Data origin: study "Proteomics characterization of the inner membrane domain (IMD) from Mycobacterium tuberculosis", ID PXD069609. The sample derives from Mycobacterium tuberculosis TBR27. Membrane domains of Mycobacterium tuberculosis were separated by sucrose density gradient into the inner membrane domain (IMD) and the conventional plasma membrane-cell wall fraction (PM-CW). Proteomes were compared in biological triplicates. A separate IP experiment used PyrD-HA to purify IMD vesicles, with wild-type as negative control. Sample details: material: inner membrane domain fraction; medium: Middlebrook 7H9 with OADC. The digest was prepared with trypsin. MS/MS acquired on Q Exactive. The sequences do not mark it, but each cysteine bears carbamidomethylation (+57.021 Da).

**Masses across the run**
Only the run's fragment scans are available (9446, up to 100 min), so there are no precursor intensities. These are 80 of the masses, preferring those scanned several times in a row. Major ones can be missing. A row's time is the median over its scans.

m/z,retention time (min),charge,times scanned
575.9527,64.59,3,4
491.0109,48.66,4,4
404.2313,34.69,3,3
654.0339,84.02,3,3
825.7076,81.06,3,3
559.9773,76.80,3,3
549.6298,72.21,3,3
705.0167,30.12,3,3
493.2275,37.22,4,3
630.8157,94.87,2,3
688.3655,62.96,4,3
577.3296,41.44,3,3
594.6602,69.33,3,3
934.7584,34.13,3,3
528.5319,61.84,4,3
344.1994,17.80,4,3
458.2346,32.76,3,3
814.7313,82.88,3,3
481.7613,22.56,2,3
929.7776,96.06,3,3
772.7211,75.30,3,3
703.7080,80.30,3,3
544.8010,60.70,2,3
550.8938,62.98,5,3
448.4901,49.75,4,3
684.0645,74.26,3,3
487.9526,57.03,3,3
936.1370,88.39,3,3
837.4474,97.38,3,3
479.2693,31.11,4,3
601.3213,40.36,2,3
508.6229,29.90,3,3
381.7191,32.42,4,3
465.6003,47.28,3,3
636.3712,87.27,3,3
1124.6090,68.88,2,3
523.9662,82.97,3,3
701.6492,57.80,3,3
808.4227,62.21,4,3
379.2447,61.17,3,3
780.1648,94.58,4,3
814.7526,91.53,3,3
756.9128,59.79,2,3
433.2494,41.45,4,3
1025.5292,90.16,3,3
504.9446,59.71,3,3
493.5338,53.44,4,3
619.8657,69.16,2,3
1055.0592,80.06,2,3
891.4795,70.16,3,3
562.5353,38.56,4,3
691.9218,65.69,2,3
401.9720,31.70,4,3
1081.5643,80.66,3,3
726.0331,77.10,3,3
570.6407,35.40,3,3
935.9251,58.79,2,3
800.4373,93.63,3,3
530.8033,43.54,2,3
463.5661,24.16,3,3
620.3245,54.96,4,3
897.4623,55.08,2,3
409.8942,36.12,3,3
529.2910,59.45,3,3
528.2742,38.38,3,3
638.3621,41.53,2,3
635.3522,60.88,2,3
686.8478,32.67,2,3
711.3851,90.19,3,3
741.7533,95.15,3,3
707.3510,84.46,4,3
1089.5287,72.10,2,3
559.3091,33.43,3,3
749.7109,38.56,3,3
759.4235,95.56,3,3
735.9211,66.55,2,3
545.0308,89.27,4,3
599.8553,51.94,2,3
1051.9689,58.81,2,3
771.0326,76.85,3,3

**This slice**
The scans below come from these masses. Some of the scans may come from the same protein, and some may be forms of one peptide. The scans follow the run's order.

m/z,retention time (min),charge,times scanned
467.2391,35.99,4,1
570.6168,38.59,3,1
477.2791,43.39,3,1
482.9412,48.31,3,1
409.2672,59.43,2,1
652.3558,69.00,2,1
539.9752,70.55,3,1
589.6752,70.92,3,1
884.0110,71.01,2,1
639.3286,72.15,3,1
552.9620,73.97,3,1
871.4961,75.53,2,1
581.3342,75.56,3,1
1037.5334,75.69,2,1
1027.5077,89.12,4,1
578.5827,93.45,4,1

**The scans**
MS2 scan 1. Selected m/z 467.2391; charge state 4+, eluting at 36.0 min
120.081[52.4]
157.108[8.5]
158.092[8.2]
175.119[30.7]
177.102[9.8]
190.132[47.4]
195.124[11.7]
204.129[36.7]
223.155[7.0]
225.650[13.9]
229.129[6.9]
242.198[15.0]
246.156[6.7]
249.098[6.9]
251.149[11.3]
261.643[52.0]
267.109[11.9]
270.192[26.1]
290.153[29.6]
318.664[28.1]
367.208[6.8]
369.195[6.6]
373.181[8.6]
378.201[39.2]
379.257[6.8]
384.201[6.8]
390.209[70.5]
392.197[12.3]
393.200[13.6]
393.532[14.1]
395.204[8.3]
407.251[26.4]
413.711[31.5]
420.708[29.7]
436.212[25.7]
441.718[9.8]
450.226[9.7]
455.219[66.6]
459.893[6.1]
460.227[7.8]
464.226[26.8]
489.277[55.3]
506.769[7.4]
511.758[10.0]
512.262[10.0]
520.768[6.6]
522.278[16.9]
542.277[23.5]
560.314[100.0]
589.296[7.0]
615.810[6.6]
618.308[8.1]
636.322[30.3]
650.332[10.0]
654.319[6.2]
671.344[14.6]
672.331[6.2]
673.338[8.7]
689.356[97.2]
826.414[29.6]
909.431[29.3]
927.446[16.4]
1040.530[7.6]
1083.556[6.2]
Annotated peaks: immonium F 120.081, y1-H2O 157.108, y1-NH3 158.092, y1 175.119, b3-H2O++ 195.124, b3++ 204.129, LH-CO internal 223.155, y2-NH3 229.129, a2 242.198, y2 246.156, HE-H2O internal 249.098, LH internal 251.149, b4++ 261.643, HE internal 267.109, b2 270.192, b5++ 290.153, b6++ 318.664, y4-NH3 373.181, a3 379.257, y4 390.209, b7++ 392.197, b11+++ 393.200, b11+++ M+1 393.532, GSLH internal 395.204, b3 407.251, y8++ 413.711, b8++ 420.708, b12+++ 436.212, b9-H2O++ 455.219, b13+++ 459.893, b13+++ M+1 460.227, b9++ 464.226, y5 489.277, b10-H2O++ 511.758, b10-H2O++ M+1 512.262, b10++ 520.768, b4 522.278, y11++ 542.277, y6 560.314, b11++ 589.296, y12++ 615.810, b6-H2O 618.308, b6 636.322, y7-H2O 671.344, y7-NH3 672.331, y7 689.356, y8 826.414, b9-H2O 909.431, b9 927.446, b10 1040.530, y11 1083.556
Sequence: RLHDGGFGSLHEAVGSAR, very high
Source protein: Dihydroorotate dehydrogenase (quinone) (pyrD, P9WHL1)

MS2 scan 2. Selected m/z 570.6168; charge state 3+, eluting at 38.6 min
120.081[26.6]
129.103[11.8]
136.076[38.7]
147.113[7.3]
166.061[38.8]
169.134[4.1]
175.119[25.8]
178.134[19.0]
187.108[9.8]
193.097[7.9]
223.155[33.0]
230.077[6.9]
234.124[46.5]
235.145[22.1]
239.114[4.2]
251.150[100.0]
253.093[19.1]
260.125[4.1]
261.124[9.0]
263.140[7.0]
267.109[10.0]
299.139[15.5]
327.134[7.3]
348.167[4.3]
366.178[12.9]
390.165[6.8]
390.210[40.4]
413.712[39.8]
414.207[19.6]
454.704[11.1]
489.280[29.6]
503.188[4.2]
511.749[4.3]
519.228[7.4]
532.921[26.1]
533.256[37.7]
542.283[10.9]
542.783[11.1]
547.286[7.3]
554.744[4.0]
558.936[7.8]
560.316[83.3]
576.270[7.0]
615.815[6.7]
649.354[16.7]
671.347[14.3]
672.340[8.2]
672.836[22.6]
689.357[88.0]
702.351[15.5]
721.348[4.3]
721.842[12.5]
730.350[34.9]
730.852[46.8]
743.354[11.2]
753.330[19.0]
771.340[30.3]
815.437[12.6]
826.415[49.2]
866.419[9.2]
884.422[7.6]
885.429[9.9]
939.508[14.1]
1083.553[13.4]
Compared with scan 1, this peptide measures about 156.10 Da lighter. The peaks in common include that scan's y5, y6, y7, y8, y8++, y11, y11++ and y12++. Moved by the same mass: scan 1's b3 to 251.150 (b2 here), b4 to 366.178 (b3 here), b9 to 771.340 (b8 here), b10 to 884.422 (b9 here).
Annotated peaks: immonium F 120.081, y1 175.119, a2 223.155, DGG internal 230.077, HE-CO internal 239.114, b2 251.150, HD internal 253.093, HE internal 267.109, b3-H2O 348.167, b3 366.178, y4 390.210, y8++ 413.712, y8++ M+1 414.207, y5 489.280, y16+++ 532.921, y16+++ M+1 533.256, y11++ 542.283, y11++ M+1 542.783, y6 560.316, y12++ 615.815, y7-H2O 671.347, y7-H2O M+1 672.340, y14++ 672.836, y7 689.357, y15-H2O++ 721.348, y15-NH3++ 721.842, y15++ 730.350, y15++ M+1 730.852, a8 743.354, b8-H2O 753.330, b8 771.340, y8 826.415, b9-H2O 866.419, b9 884.422, y9 939.508, y11 1083.553
Sequence: LHDGGFGSLHEAVGSAR, very high
Source protein: Dihydroorotate dehydrogenase (quinone) (pyrD, P9WHL1)

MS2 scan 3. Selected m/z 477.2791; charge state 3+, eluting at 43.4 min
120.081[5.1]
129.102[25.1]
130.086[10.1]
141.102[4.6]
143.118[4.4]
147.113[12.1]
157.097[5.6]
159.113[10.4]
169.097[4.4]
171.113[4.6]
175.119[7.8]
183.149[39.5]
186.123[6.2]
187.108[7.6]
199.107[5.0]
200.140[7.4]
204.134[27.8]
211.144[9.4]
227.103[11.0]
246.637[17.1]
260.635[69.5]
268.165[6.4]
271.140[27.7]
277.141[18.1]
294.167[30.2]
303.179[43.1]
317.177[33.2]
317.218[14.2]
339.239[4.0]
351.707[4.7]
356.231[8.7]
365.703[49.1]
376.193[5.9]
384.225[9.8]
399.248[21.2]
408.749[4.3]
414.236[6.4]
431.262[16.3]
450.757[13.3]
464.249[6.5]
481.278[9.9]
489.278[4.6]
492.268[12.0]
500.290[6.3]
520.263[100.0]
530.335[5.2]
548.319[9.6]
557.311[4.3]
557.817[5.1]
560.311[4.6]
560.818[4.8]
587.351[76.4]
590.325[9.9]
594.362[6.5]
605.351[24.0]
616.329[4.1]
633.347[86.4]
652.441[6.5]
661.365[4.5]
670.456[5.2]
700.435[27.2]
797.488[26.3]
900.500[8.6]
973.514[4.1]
Annotated peaks: y1-H2O 129.102, y1-NH3 130.086, IG-CO internal 143.118, y1 147.113, GV internal 157.097, y3++ 159.113, IG internal 171.113, IP-CO internal 183.149, y2-H2O 186.123, y2-NH3 187.108, PE-CO internal 199.107, y2 204.134, IP internal 211.144, PE internal 227.103, b4++ 260.635, PIG internal 268.165, GVN internal 271.140, b2-NH3 277.141, b2 294.167, b5++ 317.177, y3 317.218, b6++ 365.703, IGVN internal 384.225, y8++ 399.248, y4-NH3 414.236, y4 431.262, b8++ 450.757, PIGVN internal 481.278, a4 492.268, b9++ 500.290, b4 520.263, y5 530.335, b10++ 557.311, b10++ M+1 557.817, y6 587.351, PIGVNI internal 594.362, a5 605.351, b5 633.347, y7 700.435, y8 797.488, b8 900.500
Sequence: HRPEIPIGVNIGK, very high
Source protein: Dihydroorotate dehydrogenase (quinone) (pyrD, P9WHL1)

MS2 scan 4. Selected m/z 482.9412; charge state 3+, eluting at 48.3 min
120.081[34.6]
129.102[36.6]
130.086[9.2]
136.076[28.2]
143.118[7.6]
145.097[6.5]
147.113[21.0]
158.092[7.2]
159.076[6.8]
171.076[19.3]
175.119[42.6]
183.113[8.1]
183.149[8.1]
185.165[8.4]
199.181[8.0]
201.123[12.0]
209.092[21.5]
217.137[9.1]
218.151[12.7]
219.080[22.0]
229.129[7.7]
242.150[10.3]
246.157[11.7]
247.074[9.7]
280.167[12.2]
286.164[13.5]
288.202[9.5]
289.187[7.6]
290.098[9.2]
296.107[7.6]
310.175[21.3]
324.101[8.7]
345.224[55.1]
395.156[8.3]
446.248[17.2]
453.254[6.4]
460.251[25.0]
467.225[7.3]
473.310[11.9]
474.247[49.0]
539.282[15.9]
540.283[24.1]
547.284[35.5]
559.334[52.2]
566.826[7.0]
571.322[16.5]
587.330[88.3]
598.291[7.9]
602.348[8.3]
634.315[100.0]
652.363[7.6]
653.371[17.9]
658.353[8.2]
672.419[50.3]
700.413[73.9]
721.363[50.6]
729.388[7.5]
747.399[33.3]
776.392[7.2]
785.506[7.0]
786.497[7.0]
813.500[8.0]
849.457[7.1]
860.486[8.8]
Annotated peaks: immonium Y 136.076, y1-NH3 158.092, y1 175.119, LS-H2O internal 183.113, LS internal 201.123, y2-NH3 229.129, y2 246.157, SSD internal 290.098, y3 345.224, a4 446.248, y4 460.251, b4 474.247, y5 547.284, a5 559.334, b5 587.330, y6 634.315, a6 672.419, b6 700.413, y7-H2O 729.388, y7 747.399, a7 785.506, a7 M+1 786.497, b7 813.500, y8 860.486
Sequence: RPGYILLSSDVAR, very high
Source protein: Alpha-keto-acid decarboxylase (kdc, P9WG37)

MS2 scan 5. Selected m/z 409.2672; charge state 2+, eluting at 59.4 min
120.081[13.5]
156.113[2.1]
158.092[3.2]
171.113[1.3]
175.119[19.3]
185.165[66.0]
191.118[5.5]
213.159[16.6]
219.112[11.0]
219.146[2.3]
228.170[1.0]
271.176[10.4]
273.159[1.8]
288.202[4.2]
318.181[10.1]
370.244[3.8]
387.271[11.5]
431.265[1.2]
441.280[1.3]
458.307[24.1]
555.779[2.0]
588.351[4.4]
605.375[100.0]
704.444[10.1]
Annotated peaks: immonium F 120.081, y1-NH3 158.092, AV internal 171.113, y1 175.119, a2 185.165, FA-CO internal 191.118, b2 213.159, FA internal 219.112, y2-NH3 271.176, y2 288.202, VFA internal 318.181, y3-NH3 370.244, y3 387.271, b4 431.265, y4-NH3 441.280, y4 458.307, y5-NH3 588.351, y5 605.375, y6 704.444
Sequence: LVFAVLR, very high
Source protein: Dihydroorotate dehydrogenase (quinone) (pyrD, P9WHL1)

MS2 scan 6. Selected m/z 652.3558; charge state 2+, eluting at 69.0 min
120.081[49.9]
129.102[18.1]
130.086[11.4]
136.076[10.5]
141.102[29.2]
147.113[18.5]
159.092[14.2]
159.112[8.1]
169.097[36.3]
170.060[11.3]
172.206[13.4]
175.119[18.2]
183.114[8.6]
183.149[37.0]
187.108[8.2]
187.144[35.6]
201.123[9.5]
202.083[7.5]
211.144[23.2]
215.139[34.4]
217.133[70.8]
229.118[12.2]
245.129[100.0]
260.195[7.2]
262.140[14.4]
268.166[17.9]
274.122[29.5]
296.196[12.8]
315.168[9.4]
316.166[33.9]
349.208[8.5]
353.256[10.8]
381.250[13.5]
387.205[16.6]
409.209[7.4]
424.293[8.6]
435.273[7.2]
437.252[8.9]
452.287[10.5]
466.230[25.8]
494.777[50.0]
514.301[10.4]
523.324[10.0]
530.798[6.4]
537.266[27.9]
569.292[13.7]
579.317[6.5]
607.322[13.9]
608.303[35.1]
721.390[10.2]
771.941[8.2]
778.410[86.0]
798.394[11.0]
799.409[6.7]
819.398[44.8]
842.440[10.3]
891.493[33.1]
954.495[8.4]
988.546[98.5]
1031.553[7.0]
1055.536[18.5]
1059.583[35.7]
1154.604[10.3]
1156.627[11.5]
Annotated peaks: immonium F 120.081, y1-H2O 129.102, y1-NH3 130.086, PA-CO internal 141.102, y1 147.113, PA internal 169.097, PL-CO internal 183.149, PL internal 211.144, a2 217.133, b2 245.129, y2 262.140, PLG internal 268.166, b3 316.166, PLGL internal 381.250, y3 409.209, PLGLA internal 452.287, y4 466.230, y10++ 494.777, PLGLAA internal 523.324, y5 537.266, y6 608.303, y7 721.390, y8 778.410, y9 891.493, y10 988.546, y11 1059.583, y12 1156.627
Sequence: FPAPLGLAAGFDK, very high
Source protein: Dihydroorotate dehydrogenase (quinone) (pyrD, P9WHL1)

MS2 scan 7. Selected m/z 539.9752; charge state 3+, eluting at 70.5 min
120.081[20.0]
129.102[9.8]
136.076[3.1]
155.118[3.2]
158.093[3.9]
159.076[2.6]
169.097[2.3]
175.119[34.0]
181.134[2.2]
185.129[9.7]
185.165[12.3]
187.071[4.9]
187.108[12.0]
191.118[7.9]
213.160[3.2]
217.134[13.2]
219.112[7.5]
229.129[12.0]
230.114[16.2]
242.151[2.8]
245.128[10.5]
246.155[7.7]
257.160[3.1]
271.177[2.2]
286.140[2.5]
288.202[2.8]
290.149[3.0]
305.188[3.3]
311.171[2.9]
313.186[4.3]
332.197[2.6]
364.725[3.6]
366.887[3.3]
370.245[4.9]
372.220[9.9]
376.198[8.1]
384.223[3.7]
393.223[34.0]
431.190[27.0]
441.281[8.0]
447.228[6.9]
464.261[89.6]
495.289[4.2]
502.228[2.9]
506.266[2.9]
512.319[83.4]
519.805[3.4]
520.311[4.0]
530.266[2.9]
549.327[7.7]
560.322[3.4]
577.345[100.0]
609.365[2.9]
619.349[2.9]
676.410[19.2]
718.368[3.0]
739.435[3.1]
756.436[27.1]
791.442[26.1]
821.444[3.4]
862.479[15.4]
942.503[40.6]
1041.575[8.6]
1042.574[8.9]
Annotated peaks: b2-H2O++ 120.081, y1-NH3 158.093, AD-CO internal 159.076, AP internal 169.097, y1 175.119, LA internal 185.129, VI-CO internal 185.165, AD internal 187.071, FA-CO internal 191.118, VI internal 213.160, PF-CO internal 217.134, FA internal 219.112, y2-NH3 229.129, QL internal 242.151, PF internal 245.128, y2 246.155, b2 257.160, ADV internal 286.140, AFA internal 290.149, b6++ 305.188, QLA internal 313.186, IAF internal 332.197, b3 370.245, y3-NH3 376.198, QLAA internal 384.223, y3 393.223, PFAD internal 431.190, b4 441.281, y4-NH3 447.228, y4 464.261, b5-NH3 495.289, b5 512.319, PFADV internal 530.266, y5-NH3 560.322, y5 577.345, b6 609.365, y6 676.410, b7 756.436, y7 791.442, y8 862.479, b9 942.503, b10 1041.575, b10 M+1 1042.574
Sequence: KQLAAPFADVIAFAR, very high
Source protein: Alpha/beta fold family hydrolase (pip_2, A0A045I225)

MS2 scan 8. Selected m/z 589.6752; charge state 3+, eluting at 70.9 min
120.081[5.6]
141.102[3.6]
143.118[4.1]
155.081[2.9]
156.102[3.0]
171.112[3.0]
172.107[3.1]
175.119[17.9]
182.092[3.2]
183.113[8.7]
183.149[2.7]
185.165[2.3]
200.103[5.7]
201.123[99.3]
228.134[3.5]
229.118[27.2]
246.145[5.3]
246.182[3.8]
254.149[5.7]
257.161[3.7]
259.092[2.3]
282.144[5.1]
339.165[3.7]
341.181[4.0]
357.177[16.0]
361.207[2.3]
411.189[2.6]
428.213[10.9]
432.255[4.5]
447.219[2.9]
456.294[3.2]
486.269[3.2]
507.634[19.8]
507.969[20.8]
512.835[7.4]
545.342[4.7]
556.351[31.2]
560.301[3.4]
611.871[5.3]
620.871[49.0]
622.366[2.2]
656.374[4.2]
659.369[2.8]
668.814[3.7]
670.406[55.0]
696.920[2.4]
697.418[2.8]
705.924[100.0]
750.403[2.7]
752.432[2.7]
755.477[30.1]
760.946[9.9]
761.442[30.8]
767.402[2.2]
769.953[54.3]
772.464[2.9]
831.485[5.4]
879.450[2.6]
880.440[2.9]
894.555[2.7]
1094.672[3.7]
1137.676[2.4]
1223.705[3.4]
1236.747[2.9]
Annotated peaks: AV-CO internal 143.118, AV internal 171.112, QA-CO internal 172.107, y1 175.119, QA internal 200.103, a2 201.123, b2 229.118, y2-NH3 257.161, b3-H2O 339.165, b3 357.177, b4-NH3 411.189, b4 428.213, y4 432.255, y8++ 456.294, ESLR internal 486.269, y9++ 512.835, y5 545.342, y10++ 556.351, y11-H2O++ 611.871, y11++ 620.871, y12++ 670.406, y13-H2O++ 696.920, y13-H2O++ M+1 697.418, y13++ 705.924, y7 755.477, y14-H2O++ 760.946, y14-NH3++ 761.442, y14++ 769.953, y8-NH3 894.555, y10-NH3 1094.672, y11-NH3 1223.705
Sequence: DLQAVESLRPILSAVR, very high
Source protein: Dihydroorotate dehydrogenase (quinone) (pyrD, P9WHL1)
Looks chimeric with: HKPTFAPNVDGGDFVIVINADK [z=4] - y4 447.219, y5 560.301, y6 659.369, y7 772.464

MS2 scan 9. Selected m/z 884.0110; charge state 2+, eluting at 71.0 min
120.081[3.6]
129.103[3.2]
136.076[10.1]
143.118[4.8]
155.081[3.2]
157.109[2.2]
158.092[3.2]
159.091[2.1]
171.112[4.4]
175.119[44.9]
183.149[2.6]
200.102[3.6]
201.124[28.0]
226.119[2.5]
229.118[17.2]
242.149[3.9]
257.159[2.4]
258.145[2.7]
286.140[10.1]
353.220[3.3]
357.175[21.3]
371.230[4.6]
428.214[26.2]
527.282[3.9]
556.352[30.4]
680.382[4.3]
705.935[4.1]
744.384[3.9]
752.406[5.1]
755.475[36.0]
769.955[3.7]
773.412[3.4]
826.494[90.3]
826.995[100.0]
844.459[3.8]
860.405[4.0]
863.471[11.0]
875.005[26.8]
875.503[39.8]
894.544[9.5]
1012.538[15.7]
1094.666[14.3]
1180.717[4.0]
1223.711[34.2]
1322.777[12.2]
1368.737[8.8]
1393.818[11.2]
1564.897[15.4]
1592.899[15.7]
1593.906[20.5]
Same neutral mass as scan 8, at another charge and at about the same time. Shared peaks include scan 8's b2, b3, b4, y1, y7, y10++ and y14++.
Annotated peaks: AV-CO internal 143.118, y1-H2O 157.109, y1-NH3 158.092, AV internal 171.112, y1 175.119, QA internal 200.102, a2 201.124, b2 229.118, LQ internal 242.149, y2-NH3 257.159, SAV internal 258.145, b3 357.175, LSAV internal 371.230, b4 428.214, b5 527.282, y10++ 556.352, y7 755.475, y14++ 769.955, y15++ 826.494, y15++ M+1 826.995, parent-H2O++ 875.005, parent-NH3++ 875.503, y8-NH3 894.544, b9 1012.538, y10-NH3 1094.666, y11-NH3 1223.711, y12-NH3 1322.777, y13-NH3 1393.818, a15 1564.897, b15 1592.899, b15 M+1 1593.906
Sequence: DLQAVESLRPILSAVR, very high
Source protein: Dihydroorotate dehydrogenase (quinone) (pyrD, P9WHL1)

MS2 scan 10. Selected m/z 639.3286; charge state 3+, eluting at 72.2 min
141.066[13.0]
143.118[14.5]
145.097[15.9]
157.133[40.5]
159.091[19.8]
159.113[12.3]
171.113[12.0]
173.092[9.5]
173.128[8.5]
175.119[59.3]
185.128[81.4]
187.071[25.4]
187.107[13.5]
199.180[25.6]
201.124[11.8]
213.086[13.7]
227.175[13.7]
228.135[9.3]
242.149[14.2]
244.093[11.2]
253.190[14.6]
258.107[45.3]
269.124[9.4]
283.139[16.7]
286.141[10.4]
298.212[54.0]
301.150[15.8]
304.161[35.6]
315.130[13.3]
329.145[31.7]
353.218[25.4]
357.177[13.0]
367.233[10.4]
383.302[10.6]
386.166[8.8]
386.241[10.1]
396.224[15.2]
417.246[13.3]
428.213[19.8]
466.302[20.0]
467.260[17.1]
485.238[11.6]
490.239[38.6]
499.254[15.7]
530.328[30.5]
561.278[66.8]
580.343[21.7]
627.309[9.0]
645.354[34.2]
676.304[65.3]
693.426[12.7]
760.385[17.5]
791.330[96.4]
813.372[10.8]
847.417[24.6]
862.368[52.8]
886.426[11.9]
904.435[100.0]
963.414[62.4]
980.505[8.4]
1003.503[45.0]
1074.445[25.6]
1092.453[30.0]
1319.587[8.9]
Annotated peaks: GI-CO internal 143.118, TA-CO internal 145.097, a2 157.133, immonium W 159.091, SV-CO internal 159.113, GI internal 171.113, TA internal 173.092, IS-CO internal 173.128, y1 175.119, b2 185.128, SV internal 187.107, LI-CO internal 199.180, IS internal 201.124, LI internal 227.175, GGI internal 228.135, b3 298.212, SVGG internal 301.150, y2 304.161, GGIE internal 357.177, y3 490.239, y4 561.278, y5 676.304, b8-H2O 693.426, y6 791.330, y7 862.368, y8 963.414, y9-H2O 1074.445, y9 1092.453, y12 1319.587
Sequence: LALISVGGIETADDAWER, very high
Source protein: Dihydroorotate dehydrogenase (quinone) (pyrD, P9WHL1)
Looks chimeric with: ADAAVAAGADVVGSDDLIER [z=3] - b2 187.071, b3 258.107, b4 329.145, y3 417.246, b5 428.213, b6 499.254, y4 530.328, b8 627.309, y5 645.354, y6 760.385, b10 813.372, y7 847.417, y8 904.435, y9 1003.503

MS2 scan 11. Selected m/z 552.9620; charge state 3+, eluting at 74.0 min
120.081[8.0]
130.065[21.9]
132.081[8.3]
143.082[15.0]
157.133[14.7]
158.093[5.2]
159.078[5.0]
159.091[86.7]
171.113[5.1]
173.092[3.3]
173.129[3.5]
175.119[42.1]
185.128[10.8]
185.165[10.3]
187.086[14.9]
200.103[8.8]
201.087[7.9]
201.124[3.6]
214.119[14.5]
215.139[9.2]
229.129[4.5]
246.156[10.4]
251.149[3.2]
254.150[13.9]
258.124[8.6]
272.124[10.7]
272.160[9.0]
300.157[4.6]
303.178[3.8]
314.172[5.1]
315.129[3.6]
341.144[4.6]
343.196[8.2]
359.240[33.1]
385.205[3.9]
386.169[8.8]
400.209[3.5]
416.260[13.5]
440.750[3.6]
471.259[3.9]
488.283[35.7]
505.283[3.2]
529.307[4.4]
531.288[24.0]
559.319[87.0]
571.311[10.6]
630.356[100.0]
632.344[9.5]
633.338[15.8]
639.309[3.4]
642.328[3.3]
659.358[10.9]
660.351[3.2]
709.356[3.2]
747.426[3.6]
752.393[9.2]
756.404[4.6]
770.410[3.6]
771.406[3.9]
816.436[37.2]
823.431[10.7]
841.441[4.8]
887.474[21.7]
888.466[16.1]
Annotated peaks: LA-CO internal 157.133, y1-NH3 158.093, GT internal 159.078, immonium W 159.091, b2 171.113, AE-CO internal 173.092, y1 175.119, LA internal 185.128, AQ internal 200.103, AE internal 201.087, TL internal 215.139, y2-NH3 229.129, y2 246.156, b3-H2O 254.150, AW internal 258.124, AAE internal 272.124, b3 272.160, LAD internal 300.157, AEI internal 314.172, DAQ internal 315.129, GTLA internal 343.196, y3 359.240, AAEI internal 385.205, ADAQ internal 386.169, y7-NH3++ 400.209, y4-NH3 471.259, y4 488.283, y5 559.319, b6 571.311, y6 630.356, b8-H2O 752.393, b8 770.410, y7 816.436, b9-H2O 823.431, b9 841.441, y8 887.474, y8 M+1 888.466
Sequence: IGTLADAQAWAAEIAR, very high
Source protein: Probable enoyl-CoA hydratase EchA6 (echA6, P9WNP1)
Looks chimeric with: AAALEALVDLHTFTPQDLQR [z=4] - b2 143.082, b3 214.119, y2 303.178, y3 416.260, y4 531.288, y6 756.404

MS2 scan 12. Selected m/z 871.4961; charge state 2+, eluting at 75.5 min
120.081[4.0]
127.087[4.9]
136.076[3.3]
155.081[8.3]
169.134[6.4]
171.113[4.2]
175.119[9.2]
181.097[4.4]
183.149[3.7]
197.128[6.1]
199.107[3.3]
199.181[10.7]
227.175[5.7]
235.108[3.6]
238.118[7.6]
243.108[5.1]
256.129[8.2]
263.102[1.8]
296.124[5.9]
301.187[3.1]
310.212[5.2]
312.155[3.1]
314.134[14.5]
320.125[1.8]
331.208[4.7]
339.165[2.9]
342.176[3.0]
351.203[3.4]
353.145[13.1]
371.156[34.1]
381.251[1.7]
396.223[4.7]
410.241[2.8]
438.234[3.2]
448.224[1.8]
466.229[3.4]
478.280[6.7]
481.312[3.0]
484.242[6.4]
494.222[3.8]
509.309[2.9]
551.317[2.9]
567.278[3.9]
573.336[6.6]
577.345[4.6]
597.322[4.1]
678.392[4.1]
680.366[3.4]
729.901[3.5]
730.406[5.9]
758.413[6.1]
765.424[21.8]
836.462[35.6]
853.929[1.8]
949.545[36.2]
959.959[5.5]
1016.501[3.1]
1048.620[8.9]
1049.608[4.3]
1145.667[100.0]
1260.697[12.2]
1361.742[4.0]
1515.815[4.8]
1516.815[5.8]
Annotated peaks: immonium F 120.081, GP-CO internal 127.087, GP internal 155.081, PV-CO internal 169.134, LG internal 171.113, y1 175.119, PT-H2O internal 181.097, PV internal 197.128, PT internal 199.107, a2 199.181, b2 227.175, GPT-H2O internal 238.118, GPT internal 256.129, PTD-H2O internal 296.124, PVL internal 310.212, DPV internal 312.155, PTD internal 314.134, y3 331.208, GPTD internal 371.156, b4 381.251, y4 478.280, y11++ 573.336, y5 577.345, b6 597.322, y6 678.392, y14++ 729.901, y14++ M+1 730.406, y15++ 758.413, y7 765.424, y8 836.462, y9 949.545, y10 1048.620, y10 M+1 1049.608, y11 1145.667, y12 1260.697, y13 1361.742, y15 1515.815, y15 M+1 1516.815
Sequence: LLGPTDPVLASTVFGVR, very high
Source protein: Dihydroorotate dehydrogenase (quinone) (pyrD, P9WHL1)

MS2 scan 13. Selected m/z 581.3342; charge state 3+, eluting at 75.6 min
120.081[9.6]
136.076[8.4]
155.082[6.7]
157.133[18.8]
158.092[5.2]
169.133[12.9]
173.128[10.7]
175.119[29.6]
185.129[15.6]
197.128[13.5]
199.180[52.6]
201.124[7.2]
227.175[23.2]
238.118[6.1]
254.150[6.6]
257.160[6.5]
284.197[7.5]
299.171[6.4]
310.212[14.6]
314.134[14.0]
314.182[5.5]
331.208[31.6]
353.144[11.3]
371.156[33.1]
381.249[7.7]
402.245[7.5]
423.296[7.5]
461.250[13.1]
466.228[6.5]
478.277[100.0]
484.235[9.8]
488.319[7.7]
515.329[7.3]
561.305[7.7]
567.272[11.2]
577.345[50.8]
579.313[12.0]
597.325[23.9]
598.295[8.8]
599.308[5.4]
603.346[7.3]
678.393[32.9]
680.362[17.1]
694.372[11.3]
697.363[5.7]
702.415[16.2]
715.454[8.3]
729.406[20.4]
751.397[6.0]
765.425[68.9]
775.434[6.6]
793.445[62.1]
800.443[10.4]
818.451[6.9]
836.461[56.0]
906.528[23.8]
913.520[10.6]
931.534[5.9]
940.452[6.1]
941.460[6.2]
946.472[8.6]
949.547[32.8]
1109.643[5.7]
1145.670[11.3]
Same neutral mass as scan 12, at another charge and at about the same time. Shared peaks include that scan's y3, y4, y5, y6, y7, y8, y9 and y11.
Annotated peaks: immonium F 120.081, GP internal 155.082, LA-CO internal 157.133, y1-NH3 158.092, PV-CO internal 169.133, TV-CO internal 173.128, y1 175.119, LA internal 185.129, PV internal 197.128, a2 199.180, TV internal 201.124, b2 227.175, y2-NH3 257.160, b3 284.197, PVL internal 310.212, PTD internal 314.134, y3-NH3 314.182, y3 331.208, GPTD internal 371.156, b4 381.249, y4-NH3 461.250, y4 478.277, y5 577.345, b6-H2O 579.313, b6 597.325, y6 678.393, b7 694.372, y7 765.425, b8-H2O 775.434, b8 793.445, y8-H2O 818.451, y8 836.461, b9 906.528, y9-H2O 931.534, y9 949.547, y11 1145.670
Sequence: LLGPTDPVLASTVFGVR, very high
Source protein: Dihydroorotate dehydrogenase (quinone) (pyrD, P9WHL1)

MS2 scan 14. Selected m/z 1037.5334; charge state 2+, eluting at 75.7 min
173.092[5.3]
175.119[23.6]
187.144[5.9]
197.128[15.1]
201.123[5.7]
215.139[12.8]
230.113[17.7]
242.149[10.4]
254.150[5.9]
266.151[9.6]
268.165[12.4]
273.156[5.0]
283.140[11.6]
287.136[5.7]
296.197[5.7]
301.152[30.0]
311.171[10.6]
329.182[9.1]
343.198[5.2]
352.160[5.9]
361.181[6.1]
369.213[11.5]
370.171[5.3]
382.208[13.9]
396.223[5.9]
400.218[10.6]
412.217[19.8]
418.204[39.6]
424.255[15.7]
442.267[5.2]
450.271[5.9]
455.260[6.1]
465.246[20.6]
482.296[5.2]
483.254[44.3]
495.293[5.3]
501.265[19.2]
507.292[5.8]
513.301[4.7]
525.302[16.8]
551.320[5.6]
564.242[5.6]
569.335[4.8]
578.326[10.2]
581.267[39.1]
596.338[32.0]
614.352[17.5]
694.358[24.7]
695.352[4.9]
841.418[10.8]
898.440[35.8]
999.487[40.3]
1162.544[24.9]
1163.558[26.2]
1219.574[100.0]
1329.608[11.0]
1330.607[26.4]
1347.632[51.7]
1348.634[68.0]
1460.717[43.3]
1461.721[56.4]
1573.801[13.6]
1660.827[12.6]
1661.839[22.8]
Annotated peaks: TA internal 173.092, y1 175.119, a2 187.144, b2-H2O 197.128, SL internal 201.123, b2 215.139, TAG internal 230.113, LQ internal 242.149, b3-H2O 268.165, y2-NH3 287.136, TAGA internal 301.152, GASL internal 329.182, b4 343.198, y3 361.181, b5-H2O 396.223, y4 418.204, SLLQ internal 442.267, b6-H2O 483.254, b6 501.265, y5-NH3 564.242, y5 581.267, b7-H2O 596.338, b7 614.352, y6 694.358, y6 M+1 695.352, y7 841.418, y8 898.440, y9 999.487, y10 1162.544, y10 M+1 1163.558, y11 1219.574, y12-NH3 1330.607, y12 1347.632, y12 M+1 1348.634, y13 1460.717, y13 M+1 1461.721, y14 1573.801, y15 1660.827, y15 M+1 1661.839
Sequence: ITAGASLLQGYTGFIYGGER, very high
Source protein: Dihydroorotate dehydrogenase (quinone) (pyrD, P9WHL1)

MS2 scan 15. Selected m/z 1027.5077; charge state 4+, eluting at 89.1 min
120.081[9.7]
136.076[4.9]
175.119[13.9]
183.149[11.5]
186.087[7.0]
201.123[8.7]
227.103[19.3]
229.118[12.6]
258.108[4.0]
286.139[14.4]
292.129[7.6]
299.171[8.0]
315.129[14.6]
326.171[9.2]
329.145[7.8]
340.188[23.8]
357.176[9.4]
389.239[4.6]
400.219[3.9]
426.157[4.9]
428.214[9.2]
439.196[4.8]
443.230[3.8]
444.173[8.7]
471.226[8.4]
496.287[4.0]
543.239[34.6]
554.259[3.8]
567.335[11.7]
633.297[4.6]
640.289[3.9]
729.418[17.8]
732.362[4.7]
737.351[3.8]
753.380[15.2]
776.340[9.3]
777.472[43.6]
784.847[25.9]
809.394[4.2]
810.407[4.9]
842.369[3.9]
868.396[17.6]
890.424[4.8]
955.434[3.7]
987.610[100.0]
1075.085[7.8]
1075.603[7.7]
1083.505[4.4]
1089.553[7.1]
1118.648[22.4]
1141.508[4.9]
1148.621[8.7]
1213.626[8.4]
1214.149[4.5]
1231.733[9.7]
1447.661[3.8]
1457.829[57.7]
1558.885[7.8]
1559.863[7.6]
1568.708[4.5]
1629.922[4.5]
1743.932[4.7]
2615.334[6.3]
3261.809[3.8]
Annotated peaks: immonium F 120.081, immonium Y 136.076, y1 175.119, QG internal 186.087, a2 201.123, PE internal 227.103, b2 229.118, EGA internal 258.108, b3 286.139, GYA internal 292.129, QGL internal 299.171, GAAD internal 315.129, DPL internal 326.171, EGAA internal 329.145, PEL internal 340.188, b4 357.176, y7++ 389.239, a5 400.219, b5 428.214, FGYA internal 439.196, PELM internal 471.226, b6 543.239, y5 567.335, b7 640.289, y13++ 729.418, b8 753.380, y7 777.472, b9 868.396, b10 955.434, y9 987.610, b11 1083.505, y10 1118.648, y22++ 1213.626, y11 1231.733, y13 1457.829, y14 1558.885, y14 M+1 1559.863, y15 1629.922, y16 1743.932
Sequence: VEGAADPLDSQGAGDQGLMFGYAINATPELMPLPIALAHR, high
Source protein: S-adenosylmethionine synthase (metK, P9WGV1)

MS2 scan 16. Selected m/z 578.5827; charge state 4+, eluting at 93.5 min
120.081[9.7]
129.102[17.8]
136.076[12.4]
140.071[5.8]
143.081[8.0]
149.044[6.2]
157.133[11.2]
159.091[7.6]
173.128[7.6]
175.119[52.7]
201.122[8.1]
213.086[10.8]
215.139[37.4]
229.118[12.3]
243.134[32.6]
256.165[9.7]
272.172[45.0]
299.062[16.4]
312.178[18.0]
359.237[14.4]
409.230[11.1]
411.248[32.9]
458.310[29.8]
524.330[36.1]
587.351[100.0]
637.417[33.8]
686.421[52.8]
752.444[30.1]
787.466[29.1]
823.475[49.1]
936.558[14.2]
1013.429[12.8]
Annotated peaks: b2 143.081, y1 175.119, b3 256.165, y2 312.178, y3 411.248, y4 524.330, y5 637.417, y6 752.444, y7 823.475, y8 936.558
Sequence: AAIELIADHQLTVLADLLVHR, very high
Source protein: Alpha-keto-acid decarboxylase (kdc, P9WG37)

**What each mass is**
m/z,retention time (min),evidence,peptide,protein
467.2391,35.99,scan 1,RLHDGGFGSLHEAVGSAR,pyrD
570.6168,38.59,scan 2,LHDGGFGSLHEAVGSAR,pyrD
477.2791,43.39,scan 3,HRPEIPIGVNIGK,pyrD
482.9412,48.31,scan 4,RPGYILLSSDVAR,kdc
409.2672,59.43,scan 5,LVFAVLR,pyrD
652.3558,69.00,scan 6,FPAPLGLAAGFDK,pyrD
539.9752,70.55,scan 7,KQLAAPFADVIAFAR,Alpha/beta fold family hydrolase (A0A045I225)
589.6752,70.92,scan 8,DLQAVESLRPILSAVR,pyrD
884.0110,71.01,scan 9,DLQAVESLRPILSAVR,pyrD
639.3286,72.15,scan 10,LALISVGGIETADDAWER,pyrD
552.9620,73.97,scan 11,IGTLADAQAWAAEIAR,echA6
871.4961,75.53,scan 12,LLGPTDPVLASTVFGVR,pyrD
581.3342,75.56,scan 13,LLGPTDPVLASTVFGVR,pyrD
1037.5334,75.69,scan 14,ITAGASLLQGYTGFIYGGER,pyrD
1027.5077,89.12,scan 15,VEGAADPLDSQGAGDQGLMFGYAINATPELMPLPIALAHR,metK
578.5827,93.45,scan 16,AAIELIADHQLTVLADLLVHR,kdc

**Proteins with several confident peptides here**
- Scans 1, 2, 3, 5, 6, 8, 9, 10, 12, 13 and 14: 9 peptides of Dihydroorotate dehydrogenase (quinone) (pyrD, P9WHL1). These scans cover residues 20-26, 41-70, 134-146, 187-202, 286-323 and 335-352 of its 357 residues.
- Scans 4 and 16: 2 peptides of Alpha-keto-acid decarboxylase (kdc, P9WG37). These scans cover residues 170-182 and 210-230 of its 560 residues.